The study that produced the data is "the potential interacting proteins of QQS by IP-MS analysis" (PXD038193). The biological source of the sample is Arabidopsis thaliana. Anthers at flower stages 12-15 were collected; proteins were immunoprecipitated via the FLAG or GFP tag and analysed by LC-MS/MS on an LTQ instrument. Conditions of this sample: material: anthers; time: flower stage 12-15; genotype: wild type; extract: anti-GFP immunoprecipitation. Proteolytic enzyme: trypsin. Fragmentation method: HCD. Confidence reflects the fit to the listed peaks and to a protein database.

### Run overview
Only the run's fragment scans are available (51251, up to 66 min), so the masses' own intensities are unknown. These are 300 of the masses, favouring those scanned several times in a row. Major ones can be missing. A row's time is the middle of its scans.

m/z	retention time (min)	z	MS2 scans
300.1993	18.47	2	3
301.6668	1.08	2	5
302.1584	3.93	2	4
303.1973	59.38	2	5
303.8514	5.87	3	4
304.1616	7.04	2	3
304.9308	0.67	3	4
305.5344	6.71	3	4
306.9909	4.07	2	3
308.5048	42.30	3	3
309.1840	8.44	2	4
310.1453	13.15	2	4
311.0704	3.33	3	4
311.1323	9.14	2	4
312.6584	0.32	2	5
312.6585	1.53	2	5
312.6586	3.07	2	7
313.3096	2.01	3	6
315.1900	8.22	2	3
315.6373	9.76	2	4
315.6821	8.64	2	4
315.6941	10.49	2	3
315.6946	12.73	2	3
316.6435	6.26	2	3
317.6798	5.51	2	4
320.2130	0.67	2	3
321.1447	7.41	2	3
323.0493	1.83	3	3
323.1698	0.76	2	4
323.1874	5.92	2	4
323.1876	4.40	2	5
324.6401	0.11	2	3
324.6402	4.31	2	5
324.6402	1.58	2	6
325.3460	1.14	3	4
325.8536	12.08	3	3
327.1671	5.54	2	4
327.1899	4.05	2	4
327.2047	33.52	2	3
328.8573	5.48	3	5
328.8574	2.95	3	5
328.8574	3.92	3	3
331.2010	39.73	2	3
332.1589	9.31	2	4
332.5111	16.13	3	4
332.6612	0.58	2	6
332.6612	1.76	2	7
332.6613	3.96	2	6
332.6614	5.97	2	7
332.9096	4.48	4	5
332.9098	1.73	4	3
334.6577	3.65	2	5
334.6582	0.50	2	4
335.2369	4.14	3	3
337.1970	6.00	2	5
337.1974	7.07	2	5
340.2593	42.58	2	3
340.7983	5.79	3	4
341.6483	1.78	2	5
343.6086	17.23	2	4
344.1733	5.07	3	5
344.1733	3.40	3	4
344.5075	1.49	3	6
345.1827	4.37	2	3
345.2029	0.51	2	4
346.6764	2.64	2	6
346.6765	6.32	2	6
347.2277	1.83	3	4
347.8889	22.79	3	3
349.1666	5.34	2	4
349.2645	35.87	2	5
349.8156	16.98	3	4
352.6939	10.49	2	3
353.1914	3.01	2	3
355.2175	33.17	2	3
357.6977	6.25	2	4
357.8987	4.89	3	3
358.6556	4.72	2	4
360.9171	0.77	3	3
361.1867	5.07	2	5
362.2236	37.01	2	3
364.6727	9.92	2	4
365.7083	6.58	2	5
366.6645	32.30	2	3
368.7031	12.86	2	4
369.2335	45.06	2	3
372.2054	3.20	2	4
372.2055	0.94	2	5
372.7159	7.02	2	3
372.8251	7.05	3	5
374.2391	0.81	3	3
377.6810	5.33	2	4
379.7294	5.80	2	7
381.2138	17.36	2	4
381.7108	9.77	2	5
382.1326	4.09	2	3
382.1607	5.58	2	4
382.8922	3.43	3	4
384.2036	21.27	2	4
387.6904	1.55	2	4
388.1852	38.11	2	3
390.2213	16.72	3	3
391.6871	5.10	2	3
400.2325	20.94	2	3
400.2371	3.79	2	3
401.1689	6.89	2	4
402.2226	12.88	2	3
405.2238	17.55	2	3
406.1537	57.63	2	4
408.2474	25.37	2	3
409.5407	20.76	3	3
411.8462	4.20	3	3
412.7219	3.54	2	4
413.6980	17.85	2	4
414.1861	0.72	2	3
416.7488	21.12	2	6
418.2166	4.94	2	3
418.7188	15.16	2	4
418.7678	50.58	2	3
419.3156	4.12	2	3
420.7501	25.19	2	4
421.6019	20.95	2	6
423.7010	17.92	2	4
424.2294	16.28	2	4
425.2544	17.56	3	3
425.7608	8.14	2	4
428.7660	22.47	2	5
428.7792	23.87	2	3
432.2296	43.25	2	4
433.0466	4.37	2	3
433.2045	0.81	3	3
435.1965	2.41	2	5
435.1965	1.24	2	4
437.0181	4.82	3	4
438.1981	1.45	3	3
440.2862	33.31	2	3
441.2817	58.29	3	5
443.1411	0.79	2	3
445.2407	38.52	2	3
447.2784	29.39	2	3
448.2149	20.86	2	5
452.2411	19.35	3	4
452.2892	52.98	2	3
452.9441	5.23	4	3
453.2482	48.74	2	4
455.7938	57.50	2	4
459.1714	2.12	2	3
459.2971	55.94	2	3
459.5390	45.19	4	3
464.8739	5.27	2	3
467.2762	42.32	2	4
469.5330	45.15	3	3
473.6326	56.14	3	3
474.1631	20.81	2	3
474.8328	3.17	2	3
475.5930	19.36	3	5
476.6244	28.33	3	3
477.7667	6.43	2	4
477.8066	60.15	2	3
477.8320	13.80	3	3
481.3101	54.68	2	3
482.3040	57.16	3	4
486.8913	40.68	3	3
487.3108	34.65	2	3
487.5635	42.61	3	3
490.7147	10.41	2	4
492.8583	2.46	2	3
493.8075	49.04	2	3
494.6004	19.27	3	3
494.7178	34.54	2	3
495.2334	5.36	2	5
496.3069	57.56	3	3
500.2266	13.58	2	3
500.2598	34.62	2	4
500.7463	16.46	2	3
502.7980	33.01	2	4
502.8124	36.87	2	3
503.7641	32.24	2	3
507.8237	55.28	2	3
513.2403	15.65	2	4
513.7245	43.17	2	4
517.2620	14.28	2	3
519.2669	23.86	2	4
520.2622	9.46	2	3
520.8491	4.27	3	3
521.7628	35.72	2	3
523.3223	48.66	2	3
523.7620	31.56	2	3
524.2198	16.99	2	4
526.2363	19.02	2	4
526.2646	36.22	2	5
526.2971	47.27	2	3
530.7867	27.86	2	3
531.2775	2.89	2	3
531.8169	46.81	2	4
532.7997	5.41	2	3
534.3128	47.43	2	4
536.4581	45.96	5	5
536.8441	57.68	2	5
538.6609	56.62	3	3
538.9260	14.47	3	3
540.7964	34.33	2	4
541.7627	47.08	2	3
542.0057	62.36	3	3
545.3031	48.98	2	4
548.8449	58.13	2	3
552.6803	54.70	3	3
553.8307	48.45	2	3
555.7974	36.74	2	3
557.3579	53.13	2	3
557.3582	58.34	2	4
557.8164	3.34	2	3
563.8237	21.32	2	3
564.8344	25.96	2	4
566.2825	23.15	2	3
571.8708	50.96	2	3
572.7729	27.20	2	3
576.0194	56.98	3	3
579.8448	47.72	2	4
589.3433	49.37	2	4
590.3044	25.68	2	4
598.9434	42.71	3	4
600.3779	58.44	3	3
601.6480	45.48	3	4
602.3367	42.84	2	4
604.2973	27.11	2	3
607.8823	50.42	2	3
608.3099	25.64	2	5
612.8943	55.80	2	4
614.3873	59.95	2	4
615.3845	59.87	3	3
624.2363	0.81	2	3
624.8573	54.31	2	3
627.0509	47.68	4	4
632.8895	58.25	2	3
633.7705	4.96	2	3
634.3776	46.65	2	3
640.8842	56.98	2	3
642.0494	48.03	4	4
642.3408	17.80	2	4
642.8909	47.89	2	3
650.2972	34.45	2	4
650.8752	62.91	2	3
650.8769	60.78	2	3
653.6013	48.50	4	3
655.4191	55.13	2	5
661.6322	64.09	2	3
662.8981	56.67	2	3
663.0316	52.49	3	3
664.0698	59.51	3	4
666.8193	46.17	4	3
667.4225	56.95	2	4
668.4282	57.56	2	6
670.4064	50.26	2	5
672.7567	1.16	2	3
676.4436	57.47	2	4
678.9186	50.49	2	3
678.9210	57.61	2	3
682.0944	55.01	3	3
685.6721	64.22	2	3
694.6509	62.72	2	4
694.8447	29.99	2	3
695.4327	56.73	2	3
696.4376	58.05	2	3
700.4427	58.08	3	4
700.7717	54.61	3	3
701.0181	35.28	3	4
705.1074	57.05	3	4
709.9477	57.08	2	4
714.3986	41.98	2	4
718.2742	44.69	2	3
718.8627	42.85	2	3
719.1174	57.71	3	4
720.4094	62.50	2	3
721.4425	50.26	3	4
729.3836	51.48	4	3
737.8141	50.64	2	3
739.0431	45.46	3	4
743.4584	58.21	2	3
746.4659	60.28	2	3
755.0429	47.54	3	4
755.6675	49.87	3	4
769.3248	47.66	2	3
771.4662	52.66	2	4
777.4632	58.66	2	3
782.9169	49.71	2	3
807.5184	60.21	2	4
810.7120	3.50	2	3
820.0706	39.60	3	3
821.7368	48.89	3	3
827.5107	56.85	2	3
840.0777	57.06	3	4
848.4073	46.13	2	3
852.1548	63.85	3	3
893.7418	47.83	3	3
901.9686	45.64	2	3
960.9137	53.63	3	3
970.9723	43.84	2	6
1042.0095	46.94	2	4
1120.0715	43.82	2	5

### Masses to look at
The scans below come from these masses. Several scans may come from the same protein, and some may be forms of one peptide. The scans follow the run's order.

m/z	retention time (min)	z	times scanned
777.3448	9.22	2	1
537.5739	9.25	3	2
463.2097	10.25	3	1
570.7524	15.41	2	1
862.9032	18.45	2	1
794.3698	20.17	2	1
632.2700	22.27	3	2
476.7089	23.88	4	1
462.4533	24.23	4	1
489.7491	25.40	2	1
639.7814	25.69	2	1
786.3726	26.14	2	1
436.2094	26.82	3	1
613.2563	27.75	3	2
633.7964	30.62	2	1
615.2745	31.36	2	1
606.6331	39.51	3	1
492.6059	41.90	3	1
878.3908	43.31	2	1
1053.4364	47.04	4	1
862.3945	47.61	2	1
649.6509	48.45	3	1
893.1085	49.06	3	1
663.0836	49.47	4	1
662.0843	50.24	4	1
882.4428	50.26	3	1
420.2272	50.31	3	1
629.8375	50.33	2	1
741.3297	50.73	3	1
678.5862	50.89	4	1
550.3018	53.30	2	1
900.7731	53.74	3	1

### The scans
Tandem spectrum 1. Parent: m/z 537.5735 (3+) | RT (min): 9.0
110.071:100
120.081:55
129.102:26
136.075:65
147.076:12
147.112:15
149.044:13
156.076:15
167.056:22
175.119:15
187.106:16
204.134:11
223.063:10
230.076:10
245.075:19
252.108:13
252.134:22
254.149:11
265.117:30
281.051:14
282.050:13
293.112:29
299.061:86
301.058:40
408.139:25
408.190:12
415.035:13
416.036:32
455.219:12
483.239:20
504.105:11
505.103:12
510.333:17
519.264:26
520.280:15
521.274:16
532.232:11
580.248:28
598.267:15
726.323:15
Fragment annotation: Imm-H 110.071, Imm-F 120.081, y1 175.119, b2 252.108, y3 483.239, b5 580.248, y4 598.267, y5 726.323
Candidate sequences:
* HNDVNFGTQDH[Carbamidomethyl]NR: 70%

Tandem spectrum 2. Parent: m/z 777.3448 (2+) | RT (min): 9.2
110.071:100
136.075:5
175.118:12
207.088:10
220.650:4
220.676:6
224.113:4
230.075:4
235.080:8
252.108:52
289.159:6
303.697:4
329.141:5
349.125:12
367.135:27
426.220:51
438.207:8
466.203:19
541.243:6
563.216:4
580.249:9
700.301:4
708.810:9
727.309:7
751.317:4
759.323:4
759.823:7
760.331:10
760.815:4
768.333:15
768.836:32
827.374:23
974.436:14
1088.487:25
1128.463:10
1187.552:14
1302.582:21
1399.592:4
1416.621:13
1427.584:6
Fragment annotation: Imm-H 110.071, y1 175.118, a2 224.113, ND internal 230.075, b2-NH3 235.080, b2 252.108, y2 289.159, b3-H2O 349.125, b3 367.135, y3 426.220, a4 438.207, b4 466.203, y4 541.243, b5-NH3 563.216, b5 580.249, y12-NH3^2 700.301, y12^2 708.810, b6 727.309, precursor-H2O^2 768.333, precursor-NH3^2 768.836, y7 827.374, y8 974.436, y9 1088.487, b10 1128.463, y10 1187.552, y11 1302.582, y12-NH3 1399.592, y12 1416.621
Candidate sequences:
* HNDVNFGTQDHNR: 99%

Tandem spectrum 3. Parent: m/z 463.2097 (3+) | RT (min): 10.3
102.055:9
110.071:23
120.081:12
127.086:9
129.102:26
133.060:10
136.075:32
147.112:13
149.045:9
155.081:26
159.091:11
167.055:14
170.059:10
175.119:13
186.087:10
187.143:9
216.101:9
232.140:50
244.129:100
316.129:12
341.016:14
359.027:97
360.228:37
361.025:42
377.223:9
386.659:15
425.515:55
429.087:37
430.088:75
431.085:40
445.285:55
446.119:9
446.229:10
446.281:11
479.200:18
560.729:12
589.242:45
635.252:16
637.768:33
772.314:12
Fragment annotation: Imm-H 110.071, Imm-Y 136.075, y1 175.119, y2 232.140, y6^2 386.659, y11^3 425.515, y8^2 479.200, y9^2 560.729, y10^2 589.242, y5 635.252, y11^2 637.768, y6 772.314
Candidate sequences:
* IPGYGQHC[Carbamidomethyl]QDGR: 99%

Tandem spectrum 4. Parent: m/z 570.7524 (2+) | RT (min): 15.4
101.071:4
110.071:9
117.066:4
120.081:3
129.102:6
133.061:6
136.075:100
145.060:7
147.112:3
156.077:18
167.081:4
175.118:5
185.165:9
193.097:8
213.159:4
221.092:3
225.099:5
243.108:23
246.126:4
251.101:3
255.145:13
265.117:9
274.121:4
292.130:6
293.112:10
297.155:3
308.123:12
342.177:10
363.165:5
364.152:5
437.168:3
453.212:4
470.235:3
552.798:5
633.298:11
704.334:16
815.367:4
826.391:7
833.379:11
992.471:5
Fragment annotation: Imm-Q 101.071, Imm-H 110.071, a2 117.066, Imm-Y 136.075, b2 145.060, y1 156.077, GY-CO internal 193.097, GY internal 221.092, y2-H2O 225.099, y2 243.108, YE-CO internal 265.117, YQ internal 292.130, YE internal 293.112, b3 308.123, y3 342.177, AYQ internal 363.165, YEA internal 364.152, b4 437.168, y4-NH3 453.212, y4 470.235, y5 633.298, y6 704.334, y7-H2O 815.367, y7 833.379
Candidate sequences:
* SGYEAYQVSH: 99%

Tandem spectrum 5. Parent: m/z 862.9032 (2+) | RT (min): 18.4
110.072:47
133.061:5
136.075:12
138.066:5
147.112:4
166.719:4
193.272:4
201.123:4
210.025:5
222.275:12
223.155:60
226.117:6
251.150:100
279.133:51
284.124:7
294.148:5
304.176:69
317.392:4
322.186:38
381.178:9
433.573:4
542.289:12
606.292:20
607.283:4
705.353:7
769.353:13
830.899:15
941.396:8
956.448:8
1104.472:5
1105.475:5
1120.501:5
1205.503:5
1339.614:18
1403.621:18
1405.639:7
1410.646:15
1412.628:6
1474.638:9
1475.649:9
Fragment annotation: Imm-H 110.072, Imm-Y 136.075, y1 147.112, a2 223.155, PQ internal 226.117, b2 251.150, y2 294.148, b3-H2O 304.176, b3 322.186, y3 381.178, y5-CH4SO 542.289, y5 606.292, y6-CH4SO 705.353, y6 769.353, precursor-CH4SO^2 830.899, y8 941.396, b9 956.448, y9 1104.472, y9+i 1105.475, y10 1205.503, y12-CH4SO 1339.614, y12 1403.621, y13-CH4SO 1410.646, y13 1474.638, y13+i 1475.649
Candidate sequences:
* HLAPTTYGDYPQSM[Oxidation]K: 99%

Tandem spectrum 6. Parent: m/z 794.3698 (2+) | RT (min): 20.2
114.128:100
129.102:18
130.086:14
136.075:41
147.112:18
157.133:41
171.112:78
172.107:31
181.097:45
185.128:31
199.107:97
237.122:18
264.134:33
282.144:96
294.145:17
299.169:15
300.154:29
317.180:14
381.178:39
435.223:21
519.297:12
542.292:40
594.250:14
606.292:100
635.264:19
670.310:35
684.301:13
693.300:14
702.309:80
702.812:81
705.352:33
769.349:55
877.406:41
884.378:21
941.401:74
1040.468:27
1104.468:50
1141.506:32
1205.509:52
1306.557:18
Compared with scan 5, this peptide measures about 137.07 Da lighter. Shared peaks include scan 5's y1, y2, y3, y5, y6, y8, y9 and y10.
Fragment annotation: y1-H2O 129.102, y1-NH3 130.086, Imm-Y 136.075, y1 147.112, a2 157.133, PT-CO internal 171.112, PT-H2O internal 181.097, b2 185.128, PT internal 199.107, PTT-H2O internal 282.144, y2 294.145, PTT internal 300.154, y3-CH4SO 317.180, y3 381.178, y5-CH4SO 542.292, y10-H2O^2 594.250, y5 606.292, PTTYGD internal 635.264, y12-CH4SO^2 670.310, y12-H2O^2 693.300, y12^2 702.309, y12^2+i 702.812, y6-CH4SO 705.352, y6 769.349, y8-CH4SO 877.406, y7 884.378, y8 941.401, y9-CH4SO 1040.468, y9 1104.468, y10-CH4SO 1141.506, y10 1205.509, y11 1306.557
Candidate sequences:
* LAPTTYGDYPQSM[Oxidation]K: 99%

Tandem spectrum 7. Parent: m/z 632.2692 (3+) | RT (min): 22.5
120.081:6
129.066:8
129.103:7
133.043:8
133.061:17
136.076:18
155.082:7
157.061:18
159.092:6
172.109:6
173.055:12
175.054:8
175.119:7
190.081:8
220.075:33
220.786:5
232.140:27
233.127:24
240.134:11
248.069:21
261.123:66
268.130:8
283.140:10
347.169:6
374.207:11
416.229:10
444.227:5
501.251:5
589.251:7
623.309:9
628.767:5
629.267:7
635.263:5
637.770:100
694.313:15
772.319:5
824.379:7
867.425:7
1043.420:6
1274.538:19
Relative to scan 3, this peptide measures about 507.18 Da heavier. Recurring here: that scan's y1, y2, y5, y6, y10^2 and y11^2.
Fragment annotation: a1 133.043, Imm-Y 136.076, PG internal 155.082, DG internal 173.055, y1 175.119, a2 220.075, y2 232.140, PY-CO internal 233.127, b2 248.069, PY internal 261.123, y3 347.169, PYI internal 374.207, y10^2 589.251, y11-H2O^2 628.767, y11-NH3^2 629.267, y5 635.263, y11^2 637.770, y12^2 694.313, y6 772.319, y14^2 824.379, y11 1274.538
Candidate sequences:
* C[Carbamidomethyl]SPYIPGYGQHC[Carbamidomethyl]QDGR: 99%

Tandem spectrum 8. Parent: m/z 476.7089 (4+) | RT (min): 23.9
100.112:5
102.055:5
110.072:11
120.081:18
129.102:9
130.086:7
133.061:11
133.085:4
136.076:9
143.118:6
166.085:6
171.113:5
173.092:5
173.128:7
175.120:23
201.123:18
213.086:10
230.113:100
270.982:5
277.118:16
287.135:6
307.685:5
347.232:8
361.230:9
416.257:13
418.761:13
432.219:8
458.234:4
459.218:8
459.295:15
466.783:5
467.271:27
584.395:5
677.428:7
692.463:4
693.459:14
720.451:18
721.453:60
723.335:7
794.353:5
Fragment annotation: nothing assigned
Candidate sequences: none found

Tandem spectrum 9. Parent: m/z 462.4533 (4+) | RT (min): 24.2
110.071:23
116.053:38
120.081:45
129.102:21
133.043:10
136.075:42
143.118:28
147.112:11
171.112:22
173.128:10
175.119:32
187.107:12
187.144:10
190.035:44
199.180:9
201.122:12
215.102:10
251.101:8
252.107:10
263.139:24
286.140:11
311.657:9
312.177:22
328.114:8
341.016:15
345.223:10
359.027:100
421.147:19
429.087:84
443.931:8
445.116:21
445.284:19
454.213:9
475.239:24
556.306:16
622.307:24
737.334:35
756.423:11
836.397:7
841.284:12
Fragment annotation: Imm-H 110.071, Imm-F 120.081, a1 133.043, Imm-Y 136.075, y1 175.119, ADV internal 286.140, y4^2 311.657, y2 312.177, b5^2 328.114, b7^2 421.147, y3 475.239, y4 622.307, y5 737.334, y6 836.397, b7 841.284
Candidate sequences:
* C[Carbamidomethyl]ENHNADVAVDFYHR: 99%

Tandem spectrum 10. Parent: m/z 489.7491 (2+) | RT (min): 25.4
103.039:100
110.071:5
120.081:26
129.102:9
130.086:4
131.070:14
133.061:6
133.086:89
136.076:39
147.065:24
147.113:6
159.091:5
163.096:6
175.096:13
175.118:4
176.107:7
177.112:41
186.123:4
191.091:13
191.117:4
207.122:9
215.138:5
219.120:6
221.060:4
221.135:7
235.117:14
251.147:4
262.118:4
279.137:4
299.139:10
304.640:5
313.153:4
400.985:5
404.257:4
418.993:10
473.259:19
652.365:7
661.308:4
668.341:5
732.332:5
Fragment annotation: Imm-F 120.081, y1-H2O 129.102, y1-NH3 130.086, Imm-Y 136.076, y1 147.113, a2 299.139, y6 652.365
Candidate sequences:
* YYTSVFAK: 40%

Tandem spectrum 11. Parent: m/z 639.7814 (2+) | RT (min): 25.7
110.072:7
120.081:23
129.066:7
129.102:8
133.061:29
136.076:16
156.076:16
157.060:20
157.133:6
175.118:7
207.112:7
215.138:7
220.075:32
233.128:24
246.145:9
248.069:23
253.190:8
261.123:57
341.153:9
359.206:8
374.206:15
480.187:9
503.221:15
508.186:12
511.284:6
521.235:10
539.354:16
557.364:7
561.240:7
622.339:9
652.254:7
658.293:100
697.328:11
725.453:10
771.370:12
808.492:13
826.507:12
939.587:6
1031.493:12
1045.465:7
Relative to scan 7, this peptide measures about 616.24 Da lighter. Shared peaks include scan 7's b2. Moved by the same mass: scan 7's y6 to 156.076 (y1 here), y11 to 658.293 (y6 here).
Fragment annotation: Imm-H 110.072, Imm-Y 136.076, y1 156.076, a2 220.075, b2 248.069, y3 341.153, PYI internal 374.206, a4 480.187, PGYGQ internal 503.221, b4 508.186, y5 561.240, y6 658.293, y7 771.370, y9 1031.493
Candidate sequences:
* C[Carbamidomethyl]SPYIPGYGQH: 99%

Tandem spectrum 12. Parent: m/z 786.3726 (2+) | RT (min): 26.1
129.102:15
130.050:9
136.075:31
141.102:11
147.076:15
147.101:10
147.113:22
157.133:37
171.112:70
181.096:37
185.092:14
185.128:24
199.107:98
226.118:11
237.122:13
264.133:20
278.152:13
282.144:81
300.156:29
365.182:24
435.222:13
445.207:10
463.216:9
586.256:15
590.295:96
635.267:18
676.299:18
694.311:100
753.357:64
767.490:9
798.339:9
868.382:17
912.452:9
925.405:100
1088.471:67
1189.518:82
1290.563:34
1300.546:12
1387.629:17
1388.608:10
Compared with scan 6, this peptide measures about 15.99 Da lighter. The peaks in common include scan 6's b2 and y1. Moved by the same mass: that scan's y2 to 278.152, y3 to 365.182, y5 to 590.295, y6 to 753.357, y7 to 868.382.
Fragment annotation: y1-H2O 129.102, Imm-Y 136.075, y1 147.113, a2 157.133, PT-CO internal 171.112, PT-H2O internal 181.096, b2 185.128, PT internal 199.107, PQ internal 226.118, y2 278.152, PTT-H2O internal 282.144, PTT internal 300.156, y3 365.182, PTTY internal 463.216, y10-H2O^2 586.256, y5 590.295, PTTYGD internal 635.267, y12^2 694.311, y6 753.357, y7 868.382, y8 925.405, y9 1088.471, y10 1189.518, y11 1290.563, y12 1387.629
Candidate sequences:
* LAPTTYGDYPQSMK: 99%

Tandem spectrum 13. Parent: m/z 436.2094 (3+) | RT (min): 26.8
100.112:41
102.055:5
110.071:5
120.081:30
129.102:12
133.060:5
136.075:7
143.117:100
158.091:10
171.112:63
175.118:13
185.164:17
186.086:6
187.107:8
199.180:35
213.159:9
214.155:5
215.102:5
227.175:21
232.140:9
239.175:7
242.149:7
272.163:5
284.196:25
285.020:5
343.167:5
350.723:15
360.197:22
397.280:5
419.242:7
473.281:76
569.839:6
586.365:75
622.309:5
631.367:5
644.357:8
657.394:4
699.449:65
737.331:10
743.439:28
Relative to scan 9, this peptide measures about 540.18 Da lighter. Shared peaks include that scan's y1, y4 and y5.
Fragment annotation: Imm-H 110.071, Imm-F 120.081, Imm-Y 136.075, a2 158.091, y1 175.118, b2 186.086, y4 622.309, y5 737.331
Candidate sequences:
* NADVAVDFYHR: 55%

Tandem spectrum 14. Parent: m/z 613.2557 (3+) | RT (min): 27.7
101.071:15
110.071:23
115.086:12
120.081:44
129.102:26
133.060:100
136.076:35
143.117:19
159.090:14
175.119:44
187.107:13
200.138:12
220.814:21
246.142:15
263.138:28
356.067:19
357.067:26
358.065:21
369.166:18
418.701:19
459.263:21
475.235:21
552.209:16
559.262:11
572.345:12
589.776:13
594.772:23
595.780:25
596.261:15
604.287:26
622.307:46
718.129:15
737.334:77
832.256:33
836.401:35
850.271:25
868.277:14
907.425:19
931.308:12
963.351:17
Compared with scan 9, the neutral mass is about 9.04 Da lighter. The peaks in common include scan 9's y1, y3, y4, y5 and y6. Moved by the same mass: that scan's b7 to 832.256.
Fragment annotation: Imm-H 110.071, Imm-F 120.081, Imm-Y 136.076, y1 175.119, y5^2 369.166, y6^2 418.701, y3 475.235, y4 622.307, y5 737.334, b7 832.256, y6 836.401, y7 907.425, b8 931.308
Candidate sequences:
* C[Trioxidation]ENHNADVAVDFYHR: 80%

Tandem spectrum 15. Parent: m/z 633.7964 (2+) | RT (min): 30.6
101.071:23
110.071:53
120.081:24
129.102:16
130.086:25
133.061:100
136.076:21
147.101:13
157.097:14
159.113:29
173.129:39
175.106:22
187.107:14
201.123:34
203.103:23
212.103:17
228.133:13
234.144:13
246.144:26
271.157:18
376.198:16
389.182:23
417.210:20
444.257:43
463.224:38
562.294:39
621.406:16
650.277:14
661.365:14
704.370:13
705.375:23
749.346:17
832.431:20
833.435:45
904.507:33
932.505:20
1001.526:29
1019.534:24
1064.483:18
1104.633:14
Fragment annotation: y1-H2O 129.102, y1-NH3 130.086, a2 175.106, b2 203.103, y2 234.144, y5 650.277, y6 749.346, y9 1064.483
Candidate sequences:
* TTDSLVDWDSK: 80%

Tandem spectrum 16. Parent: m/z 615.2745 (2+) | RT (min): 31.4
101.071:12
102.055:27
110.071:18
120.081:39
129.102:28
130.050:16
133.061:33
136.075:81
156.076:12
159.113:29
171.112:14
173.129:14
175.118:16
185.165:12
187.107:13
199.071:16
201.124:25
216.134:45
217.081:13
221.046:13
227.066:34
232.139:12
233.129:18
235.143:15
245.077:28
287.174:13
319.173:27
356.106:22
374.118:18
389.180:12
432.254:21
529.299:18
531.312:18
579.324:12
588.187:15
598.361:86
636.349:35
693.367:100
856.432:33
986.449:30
Fragment annotation: a1 102.055, Imm-F 120.081, Imm-Y 136.075, LS-CO internal 173.129, y1 175.118, LS internal 201.124, a2 217.081, b2-H2O 227.066, y2 232.139, b2 245.077, y3 319.173, b3-H2O 356.106, b3 374.118, y4 432.254, y5 579.324, y6 636.349, y7 693.367, y8 856.432
Candidate sequences:
* EDEYGGFLSGR: 99%

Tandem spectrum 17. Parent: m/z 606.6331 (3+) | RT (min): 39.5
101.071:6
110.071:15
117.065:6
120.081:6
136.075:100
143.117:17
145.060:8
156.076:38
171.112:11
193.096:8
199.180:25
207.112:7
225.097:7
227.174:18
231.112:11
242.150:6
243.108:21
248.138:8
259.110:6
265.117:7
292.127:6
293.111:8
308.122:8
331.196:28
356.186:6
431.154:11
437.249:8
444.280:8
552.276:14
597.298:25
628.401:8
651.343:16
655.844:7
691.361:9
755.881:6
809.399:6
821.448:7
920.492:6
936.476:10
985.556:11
Relative to scan 4, the neutral mass is about 677.39 Da heavier. The peaks in common include scan 4's b2, b3, y1 and y2.
Fragment annotation: Imm-Q 101.071, Imm-H 110.071, a2 117.065, Imm-Y 136.075, b2 145.060, y1 156.076, LL-CO internal 199.180, y2-H2O 225.097, LL internal 227.174, y2 243.108, YE-CO internal 265.117, YQ internal 292.127, YE internal 293.111, b3 308.122, y11^2 655.844, y12^2 691.361, y13^2 755.881, y8 920.492
Candidate sequences:
* SGYEAYQVSHNLLLSH: 99%

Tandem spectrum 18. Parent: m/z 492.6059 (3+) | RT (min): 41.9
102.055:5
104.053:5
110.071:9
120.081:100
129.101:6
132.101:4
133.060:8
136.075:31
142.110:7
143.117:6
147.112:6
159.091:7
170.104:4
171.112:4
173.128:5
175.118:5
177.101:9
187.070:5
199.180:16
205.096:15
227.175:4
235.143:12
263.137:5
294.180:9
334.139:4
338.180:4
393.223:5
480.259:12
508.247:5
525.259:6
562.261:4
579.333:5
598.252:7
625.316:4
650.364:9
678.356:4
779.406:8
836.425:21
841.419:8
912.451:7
Fragment annotation: Imm-H 110.071, Imm-F 120.081, Imm-Y 136.075, AV-CO internal 143.117, AV internal 171.112, y1 175.118, DA internal 187.070, a2 199.180, b2 227.175, DAF internal 334.139, LSH internal 338.180, y3 393.223, y4 508.247, y9^2 525.259, y11^2 625.316, y6 678.356, y7 841.419, y8 912.451
Candidate sequences:
* LLLSHAYAVDAFR: 98%

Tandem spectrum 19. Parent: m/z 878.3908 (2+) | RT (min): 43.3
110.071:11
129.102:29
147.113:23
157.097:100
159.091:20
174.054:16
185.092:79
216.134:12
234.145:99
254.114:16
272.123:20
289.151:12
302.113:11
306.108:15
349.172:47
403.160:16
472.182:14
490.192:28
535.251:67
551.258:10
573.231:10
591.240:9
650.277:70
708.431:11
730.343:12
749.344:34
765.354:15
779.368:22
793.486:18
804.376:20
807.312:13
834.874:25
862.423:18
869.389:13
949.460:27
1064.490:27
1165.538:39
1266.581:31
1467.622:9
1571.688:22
Fragment annotation: y1-H2O 129.102, y1 147.113, a2 157.097, Imm-W 159.091, b2 185.092, y2-H2O 216.134, y2 234.145, b3-H2O 254.114, b3 272.123, DW internal 302.113, SW[Dioxidation] internal 306.108, y3 349.172, PSW[Dioxidation] internal 403.160, b4-H2O 472.182, b4 490.192, y4 535.251, b5-H2O 573.231, b5 591.240, y5 650.277, y6 749.344, b7 807.312, y14^2 834.874, y7 862.423, precursor-H2O^2 869.389, y8 949.460, y9 1064.490, y10 1165.538, y11 1266.581, y12-NH3 1467.622, y13 1571.688
Candidate sequences:
* SPSW[Dioxidation]TTDSLVDWDSK: 90%

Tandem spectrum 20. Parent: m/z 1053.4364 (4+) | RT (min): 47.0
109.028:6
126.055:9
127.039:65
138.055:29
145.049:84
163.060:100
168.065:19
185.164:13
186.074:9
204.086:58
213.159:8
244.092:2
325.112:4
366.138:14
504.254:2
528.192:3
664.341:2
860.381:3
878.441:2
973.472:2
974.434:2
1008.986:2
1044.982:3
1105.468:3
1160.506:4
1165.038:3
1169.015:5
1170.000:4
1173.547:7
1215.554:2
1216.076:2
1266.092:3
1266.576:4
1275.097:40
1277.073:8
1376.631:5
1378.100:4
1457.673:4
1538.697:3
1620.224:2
Fragment annotation: nothing assigned
Candidate sequences: no reliable match

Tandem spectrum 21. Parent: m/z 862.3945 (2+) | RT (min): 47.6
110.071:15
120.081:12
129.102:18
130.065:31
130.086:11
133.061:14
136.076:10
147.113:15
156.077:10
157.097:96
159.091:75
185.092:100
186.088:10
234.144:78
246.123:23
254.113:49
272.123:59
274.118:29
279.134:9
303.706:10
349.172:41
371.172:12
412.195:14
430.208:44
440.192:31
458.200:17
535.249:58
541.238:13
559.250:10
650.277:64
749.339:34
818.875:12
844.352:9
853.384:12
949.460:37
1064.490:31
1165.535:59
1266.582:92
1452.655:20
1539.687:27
Against scan 19, the neutral mass is about 31.99 Da lighter. The peaks in common include scan 19's y3, y4, y5, y6, y8, y9, y10 and y11. Shifted by that mass, divided by the ion's charge: scan 19's b4 to 458.200, b5 to 559.250, y13 to 1539.687, y14^2 to 818.875.
Fragment annotation: y1-H2O 129.102, y1-NH3 130.086, y1 147.113, a2 157.097, Imm-W 159.091, b2 185.092, y2 234.144, SW-CO internal 246.123, b3-H2O 254.113, b3 272.123, SW internal 274.118, y3 349.172, PSW internal 371.172, a4 430.208, b4-H2O 440.192, b4 458.200, y4 535.249, b5-H2O 541.238, b5 559.250, y5 650.277, y6 749.339, y14^2 818.875, b8-H2O 844.352, precursor-H2O^2 853.384, y8 949.460, y9 1064.490, y10 1165.535, y11 1266.582, y12 1452.655, y13 1539.687
Candidate sequences:
* SPSWTTDSLVDWDSK: 99%

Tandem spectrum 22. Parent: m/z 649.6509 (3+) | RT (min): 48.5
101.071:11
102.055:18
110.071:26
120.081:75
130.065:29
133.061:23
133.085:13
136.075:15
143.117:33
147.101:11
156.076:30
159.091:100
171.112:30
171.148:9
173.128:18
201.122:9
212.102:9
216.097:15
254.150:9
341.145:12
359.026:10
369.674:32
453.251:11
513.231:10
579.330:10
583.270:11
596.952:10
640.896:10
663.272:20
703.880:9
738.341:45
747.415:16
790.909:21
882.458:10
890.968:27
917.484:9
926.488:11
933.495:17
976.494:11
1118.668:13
Fragment annotation: Imm-Q 101.071, Imm-E 102.055, Imm-H 110.071, Imm-F 120.081, a2 143.117, y1 156.076, Imm-W 159.091, b2 171.112, PQD internal 341.145, y6^2 369.674, y4 513.231, b6 579.330, PQDLE internal 583.270, y6 738.341, b8 747.415, b9 933.495
Candidate sequences:
* IGIAHSPAWFEPQDLEH: 90%

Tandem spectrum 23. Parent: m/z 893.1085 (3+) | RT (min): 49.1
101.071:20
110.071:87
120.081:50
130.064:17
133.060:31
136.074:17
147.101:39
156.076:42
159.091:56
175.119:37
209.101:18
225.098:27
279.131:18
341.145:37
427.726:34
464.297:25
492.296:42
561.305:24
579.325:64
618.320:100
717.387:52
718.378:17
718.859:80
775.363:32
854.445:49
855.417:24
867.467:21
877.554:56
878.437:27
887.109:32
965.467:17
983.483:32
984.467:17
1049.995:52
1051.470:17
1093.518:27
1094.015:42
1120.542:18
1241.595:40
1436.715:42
Fragment annotation: Imm-Q 101.071, Imm-H 110.071, Imm-F 120.081, Imm-W 159.091, y1 175.119, HS internal 225.098, PQD internal 341.145, y8^2 427.726, a5 464.297, b5 492.296, y5 561.305, b6 579.325, y6 618.320, y7 717.387, y13^2 718.859, y8 854.445, precursor-H2O^3 887.109, y9 983.483, y18^2 1049.995, y19^2 1093.518, y19^2+i 1094.015, b11 1241.595, y13 1436.715
Candidate sequences:
* IGIAHSPAW[Dioxidation]FEPQDLEHVGGSIER: 35%

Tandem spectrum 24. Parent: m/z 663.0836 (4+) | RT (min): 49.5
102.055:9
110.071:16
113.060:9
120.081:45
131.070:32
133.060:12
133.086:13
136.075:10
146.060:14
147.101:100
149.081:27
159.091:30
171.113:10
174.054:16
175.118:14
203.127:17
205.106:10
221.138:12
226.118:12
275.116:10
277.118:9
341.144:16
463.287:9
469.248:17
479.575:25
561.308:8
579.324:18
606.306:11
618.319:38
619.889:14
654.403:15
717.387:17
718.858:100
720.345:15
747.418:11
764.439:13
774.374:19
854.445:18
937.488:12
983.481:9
Compared with scan 22, the neutral mass is about 702.37 Da heavier. Recurring here: scan 22's b2, b6 and b8.
Fragment annotation: Imm-E 102.055, Imm-H 110.071, Imm-F 120.081, Imm-W 159.091, b2 171.113, y1 175.118, PQ internal 226.118, FE internal 277.118, PQD internal 341.144, b9^2 469.248, y13^3 479.575, b6 579.324, y11^2 606.306, y6 618.319, y7 717.387, y13^2 718.858, b8 747.418, y14-H2O^2 774.374, y8 854.445, b9 937.488, y9 983.481
Candidate sequences:
* IGIAHSPAW[Trp->Kynurenin]FEPQDLEHVGGSIER: 90%

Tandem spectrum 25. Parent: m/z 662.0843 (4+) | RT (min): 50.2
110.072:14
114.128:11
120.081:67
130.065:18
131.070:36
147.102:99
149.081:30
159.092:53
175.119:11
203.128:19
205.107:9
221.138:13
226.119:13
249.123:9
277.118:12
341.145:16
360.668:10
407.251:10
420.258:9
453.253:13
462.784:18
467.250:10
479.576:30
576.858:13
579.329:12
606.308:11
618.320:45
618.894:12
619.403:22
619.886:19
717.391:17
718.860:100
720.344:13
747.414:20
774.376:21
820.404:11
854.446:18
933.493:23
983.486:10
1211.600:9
Relative to scan 24, the neutral mass is about 4.00 Da lighter. Shared peaks include that scan's y1, y6, y7, y8, y9, y11^2, y13^2 and y13^3. Shifted by that mass, divided by the ion's charge: that scan's b9 to 933.493, b9^2 to 467.250.
Fragment annotation: Imm-H 110.072, Imm-F 120.081, Imm-W 159.092, y1 175.119, PQ internal 226.119, FE-CO internal 249.123, FE internal 277.118, PQD internal 341.145, b9^2 467.250, y13^3 479.576, b6 579.329, y11^2 606.308, y6 618.320, y7 717.391, y13^2 718.860, b8 747.414, y14-H2O^2 774.376, y8 854.446, b9 933.493, y9 983.486, y11 1211.600
Candidate sequences:
* IGIAHSPAWFEPQDLEHVGGSIER: 90%

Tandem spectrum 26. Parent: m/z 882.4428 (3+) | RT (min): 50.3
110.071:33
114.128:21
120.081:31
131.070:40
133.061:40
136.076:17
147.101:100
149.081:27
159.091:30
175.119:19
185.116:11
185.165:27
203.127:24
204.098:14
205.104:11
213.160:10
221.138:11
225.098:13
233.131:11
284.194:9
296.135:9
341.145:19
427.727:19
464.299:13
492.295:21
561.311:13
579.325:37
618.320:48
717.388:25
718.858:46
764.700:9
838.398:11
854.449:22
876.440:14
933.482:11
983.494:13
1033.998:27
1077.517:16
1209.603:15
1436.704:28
The same neutral mass as scan 25, in a different charge state and at about the same time. Shared peaks include that scan's b6, y1, y6, y7, y8, y9 and y13^2.
Fragment annotation: Imm-H 110.071, Imm-F 120.081, Imm-W 159.091, y1 175.119, HS internal 225.098, b3 284.194, AHS internal 296.135, PQD internal 341.145, y8^2 427.727, a5 464.299, b5 492.295, b6-H2O 561.311, b6 579.325, y6 618.320, y7 717.388, y13^2 718.858, y8 854.449, precursor-H2O^3 876.440, y9 983.494, y18^2 1033.998, y19^2 1077.517, b11 1209.603, y13 1436.704
Candidate sequences:
* IGIAHSPAWFEPQDLEHVGGSIER: 90%

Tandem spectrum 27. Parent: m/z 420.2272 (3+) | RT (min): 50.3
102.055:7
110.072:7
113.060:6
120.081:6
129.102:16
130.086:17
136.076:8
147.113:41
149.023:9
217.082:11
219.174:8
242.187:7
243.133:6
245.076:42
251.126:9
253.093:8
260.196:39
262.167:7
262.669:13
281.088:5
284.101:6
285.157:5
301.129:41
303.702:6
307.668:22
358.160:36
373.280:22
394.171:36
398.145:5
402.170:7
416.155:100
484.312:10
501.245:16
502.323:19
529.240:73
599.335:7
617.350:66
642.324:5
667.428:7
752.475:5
Fragment annotation: Imm-E 102.055, Imm-H 110.072, y1-H2O 129.102, y1-NH3 130.086, Imm-Y 136.076, y1 147.113, DE-CO internal 217.082, y2-H2O 242.187, EL internal 243.133, DE internal 245.076, HD internal 253.093, y2 260.196, b2 301.129, IDE internal 358.160, y3 373.280, b3-H2O 398.145, b3 416.155, y4-H2O 484.312, a4 501.245, y4 502.323, b4 529.240, y5-H2O 599.335, y5 617.350, b5 642.324
Candidate sequences:
* YHDLIDELLK: 90%
* YHDLIDELIK: 10%
These differ only by I and L, which have the same mass.

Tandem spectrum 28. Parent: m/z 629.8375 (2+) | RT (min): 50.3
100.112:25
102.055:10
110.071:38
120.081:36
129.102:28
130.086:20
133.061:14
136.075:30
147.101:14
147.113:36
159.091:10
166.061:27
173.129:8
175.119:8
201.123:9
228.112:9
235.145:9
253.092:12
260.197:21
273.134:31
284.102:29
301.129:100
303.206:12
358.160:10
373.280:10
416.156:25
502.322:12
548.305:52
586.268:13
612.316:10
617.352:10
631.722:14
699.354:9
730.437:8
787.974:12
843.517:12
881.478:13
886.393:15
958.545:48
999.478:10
The same neutral mass as scan 27, at another charge and at about the same time. The peaks in common include that scan's b2, b3, y1, y2, y3, y4 and y5.
Fragment annotation: Imm-E 102.055, Imm-H 110.071, y1-H2O 129.102, y1-NH3 130.086, Imm-Y 136.075, y1 147.113, HD internal 253.092, y2 260.197, a2 273.134, b2 301.129, IDE internal 358.160, y3 373.280, b3 416.156, y4 502.322, y9^2 548.305, y5 617.352, y6 730.437, y7 843.517, b7 886.393, y8 958.545, b8 999.478
Candidate sequences:
* YHDLIDELLK: 90%
* YHDLIDELIK: 10%
These differ only by I and L, which have the same mass.

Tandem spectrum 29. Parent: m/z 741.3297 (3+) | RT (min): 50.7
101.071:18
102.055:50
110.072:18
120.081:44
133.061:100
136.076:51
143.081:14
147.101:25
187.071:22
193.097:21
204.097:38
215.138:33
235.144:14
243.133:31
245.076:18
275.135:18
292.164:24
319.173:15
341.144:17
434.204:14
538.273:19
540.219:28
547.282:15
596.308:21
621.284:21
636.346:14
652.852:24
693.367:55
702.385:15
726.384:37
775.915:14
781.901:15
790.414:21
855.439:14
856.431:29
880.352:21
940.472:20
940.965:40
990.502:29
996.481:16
Against scan 16, this peptide measures about 992.43 Da heavier. The peaks in common include that scan's y3, y6, y7 and y8.
Fragment annotation: Imm-Q 101.071, Imm-E 102.055, Imm-H 110.072, Imm-F 120.081, Imm-Y 136.076, y3 319.173, PQD internal 341.144, b4 540.219, y6 636.346, y7 693.367, y8 856.431, b7 880.352
Candidate sequences:
* HWDTPQDLEDEYGGFLSGR: 90%

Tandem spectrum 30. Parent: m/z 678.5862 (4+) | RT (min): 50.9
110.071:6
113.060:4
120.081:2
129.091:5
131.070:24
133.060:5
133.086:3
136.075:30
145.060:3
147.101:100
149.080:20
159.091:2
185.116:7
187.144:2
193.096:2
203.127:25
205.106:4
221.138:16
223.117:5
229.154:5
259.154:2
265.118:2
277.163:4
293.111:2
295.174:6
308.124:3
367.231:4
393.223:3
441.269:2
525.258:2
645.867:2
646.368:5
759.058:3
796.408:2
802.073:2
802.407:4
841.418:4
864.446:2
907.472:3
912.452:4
Compared with scan 18, this peptide measures about 1235.52 Da heavier. Shared peaks include that scan's y3, y7, y8 and y9^2.
Fragment annotation: Imm-H 110.071, Imm-F 120.081, Imm-Y 136.075, b2 145.060, b3 308.124, y3 393.223, y9^2 525.258, y20^3 759.058, y21^3 802.073, y21^3+i 802.407, y7 841.418, y16^2 907.472, y8 912.452
Candidate sequences:
* SGYEAYQVSHNLLLSHAYAVDAFR: 90%

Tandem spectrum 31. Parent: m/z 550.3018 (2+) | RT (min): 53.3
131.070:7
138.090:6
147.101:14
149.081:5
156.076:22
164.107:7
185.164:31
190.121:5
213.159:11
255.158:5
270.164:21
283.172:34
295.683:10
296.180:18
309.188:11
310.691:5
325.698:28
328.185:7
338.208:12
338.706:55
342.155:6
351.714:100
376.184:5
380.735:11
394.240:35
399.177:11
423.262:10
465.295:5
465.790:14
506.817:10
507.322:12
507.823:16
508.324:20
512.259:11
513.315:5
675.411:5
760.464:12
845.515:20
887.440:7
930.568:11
Fragment annotation: y1 156.076, a2 185.164, b2 213.159, b3 328.185, y2 342.155, y3 399.177, y4 512.259, y7 887.440
Candidate sequences:
* VLDFILGWH: 95%

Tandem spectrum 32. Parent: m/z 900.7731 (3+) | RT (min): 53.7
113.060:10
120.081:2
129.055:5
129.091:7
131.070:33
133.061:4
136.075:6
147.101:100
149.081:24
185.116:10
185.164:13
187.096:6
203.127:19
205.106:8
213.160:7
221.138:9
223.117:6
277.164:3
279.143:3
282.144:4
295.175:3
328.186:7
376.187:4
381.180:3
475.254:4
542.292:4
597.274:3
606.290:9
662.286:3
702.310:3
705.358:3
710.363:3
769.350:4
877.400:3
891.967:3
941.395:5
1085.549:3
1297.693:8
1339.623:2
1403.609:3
Fragment annotation: Imm-F 120.081, Imm-Y 136.075, a2 185.164, b2 213.160, b3 328.186, LDF internal 376.187, y3 381.180, b4 475.254, y5-CH4SO 542.292, y5 606.290, y12^2 702.310, y6-CH4SO 705.358, y6 769.350, y8-CH4SO 877.400, y8 941.395, b11 1297.693, y12 1403.609
Candidate sequences:
* VLDFILGW[Dioxidation]HLAPTTYGDYPQSM[Oxidation]K: 35%

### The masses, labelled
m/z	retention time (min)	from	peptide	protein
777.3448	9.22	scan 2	HNDVNFGTQDHNR	BGLU18
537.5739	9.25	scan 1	HNDVNFGTQDH[Carbamidomethyl]NR (uncertain)	BGLU18, if the peptide is right
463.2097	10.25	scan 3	IPGYGQHC[Carbamidomethyl]QDGR	BGLU18
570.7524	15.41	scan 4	SGYEAYQVSH	BGLU18
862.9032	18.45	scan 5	HLAPTTYGDYPQSM[Oxidation]K	BGLU18
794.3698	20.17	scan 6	LAPTTYGDYPQSM[Oxidation]K	BGLU18
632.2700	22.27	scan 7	C[Carbamidomethyl]SPYIPGYGQHC[Carbamidomethyl]QDGR	BGLU18
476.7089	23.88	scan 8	no label	-
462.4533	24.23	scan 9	C[Carbamidomethyl]ENHNADVAVDFYHR	BGLU18
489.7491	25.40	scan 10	YYTSVFAK (only a guess)	BGLU18, if the peptide is right
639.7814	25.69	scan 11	C[Carbamidomethyl]SPYIPGYGQH	BGLU18
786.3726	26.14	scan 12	LAPTTYGDYPQSMK	BGLU18
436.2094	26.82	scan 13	NADVAVDFYHR (uncertain)	BGLU18 (or a close relative), if the peptide is right
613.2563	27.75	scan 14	C[Trioxidation]ENHNADVAVDFYHR (uncertain)	BGLU18, if the peptide is right
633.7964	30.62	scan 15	TTDSLVDWDSK (uncertain)	BGLU18, if the peptide is right
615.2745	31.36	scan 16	EDEYGGFLSGR	BGLU18
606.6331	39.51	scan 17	SGYEAYQVSHNLLLSH	BGLU18
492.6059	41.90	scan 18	LLLSHAYAVDAFR	BGLU18
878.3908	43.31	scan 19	SPSW[Dioxidation]TTDSLVDWDSK	BGLU18
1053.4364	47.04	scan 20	no label	-
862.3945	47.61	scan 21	SPSWTTDSLVDWDSK	BGLU18
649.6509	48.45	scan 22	IGIAHSPAWFEPQDLEH	BGLU18
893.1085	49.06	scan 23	IGIAHSPAW[Dioxidation]FEPQDLEHVGGSIER (only a guess)	BGLU18, if the peptide is right
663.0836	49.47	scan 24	IGIAHSPAW[Trp->Kynurenin]FEPQDLEHVGGSIER	BGLU18
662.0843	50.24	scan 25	IGIAHSPAWFEPQDLEHVGGSIER	BGLU18
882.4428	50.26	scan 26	IGIAHSPAWFEPQDLEHVGGSIER	BGLU18
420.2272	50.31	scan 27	YHDLIDELLK	BGLU18 (or a close relative)
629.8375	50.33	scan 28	YHDLIDELLK	BGLU18 (or a close relative)
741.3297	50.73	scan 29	HWDTPQDLEDEYGGFLSGR	BGLU18
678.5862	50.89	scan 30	SGYEAYQVSHNLLLSHAYAVDAFR	BGLU18
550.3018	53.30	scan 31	VLDFILGWH	BGLU18
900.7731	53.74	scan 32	VLDFILGW[Dioxidation]HLAPTTYGDYPQSM[Oxidation]K (only a guess)	BGLU18, if the peptide is right

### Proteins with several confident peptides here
- Scans 2, 3, 4, 5, 6, 7, 9, 11, 12, 16, 17, 18, 19, 21, 22, 24, 25, 26, 27, 28, 29, 30 and 31: 18 peptides of Beta-D-glucopyranosyl abscisate beta-glucosidase (BGLU18, Q9SE50). These scans cover residues 84-98, 141-150, 161-179, 226-265, 275-321, 365-379 and 433-445 of its 528 residues. 1 of the peptides could also come from a close relative. Scans 1, 10, 13, 14, 15, 23 and 32 may belong here too.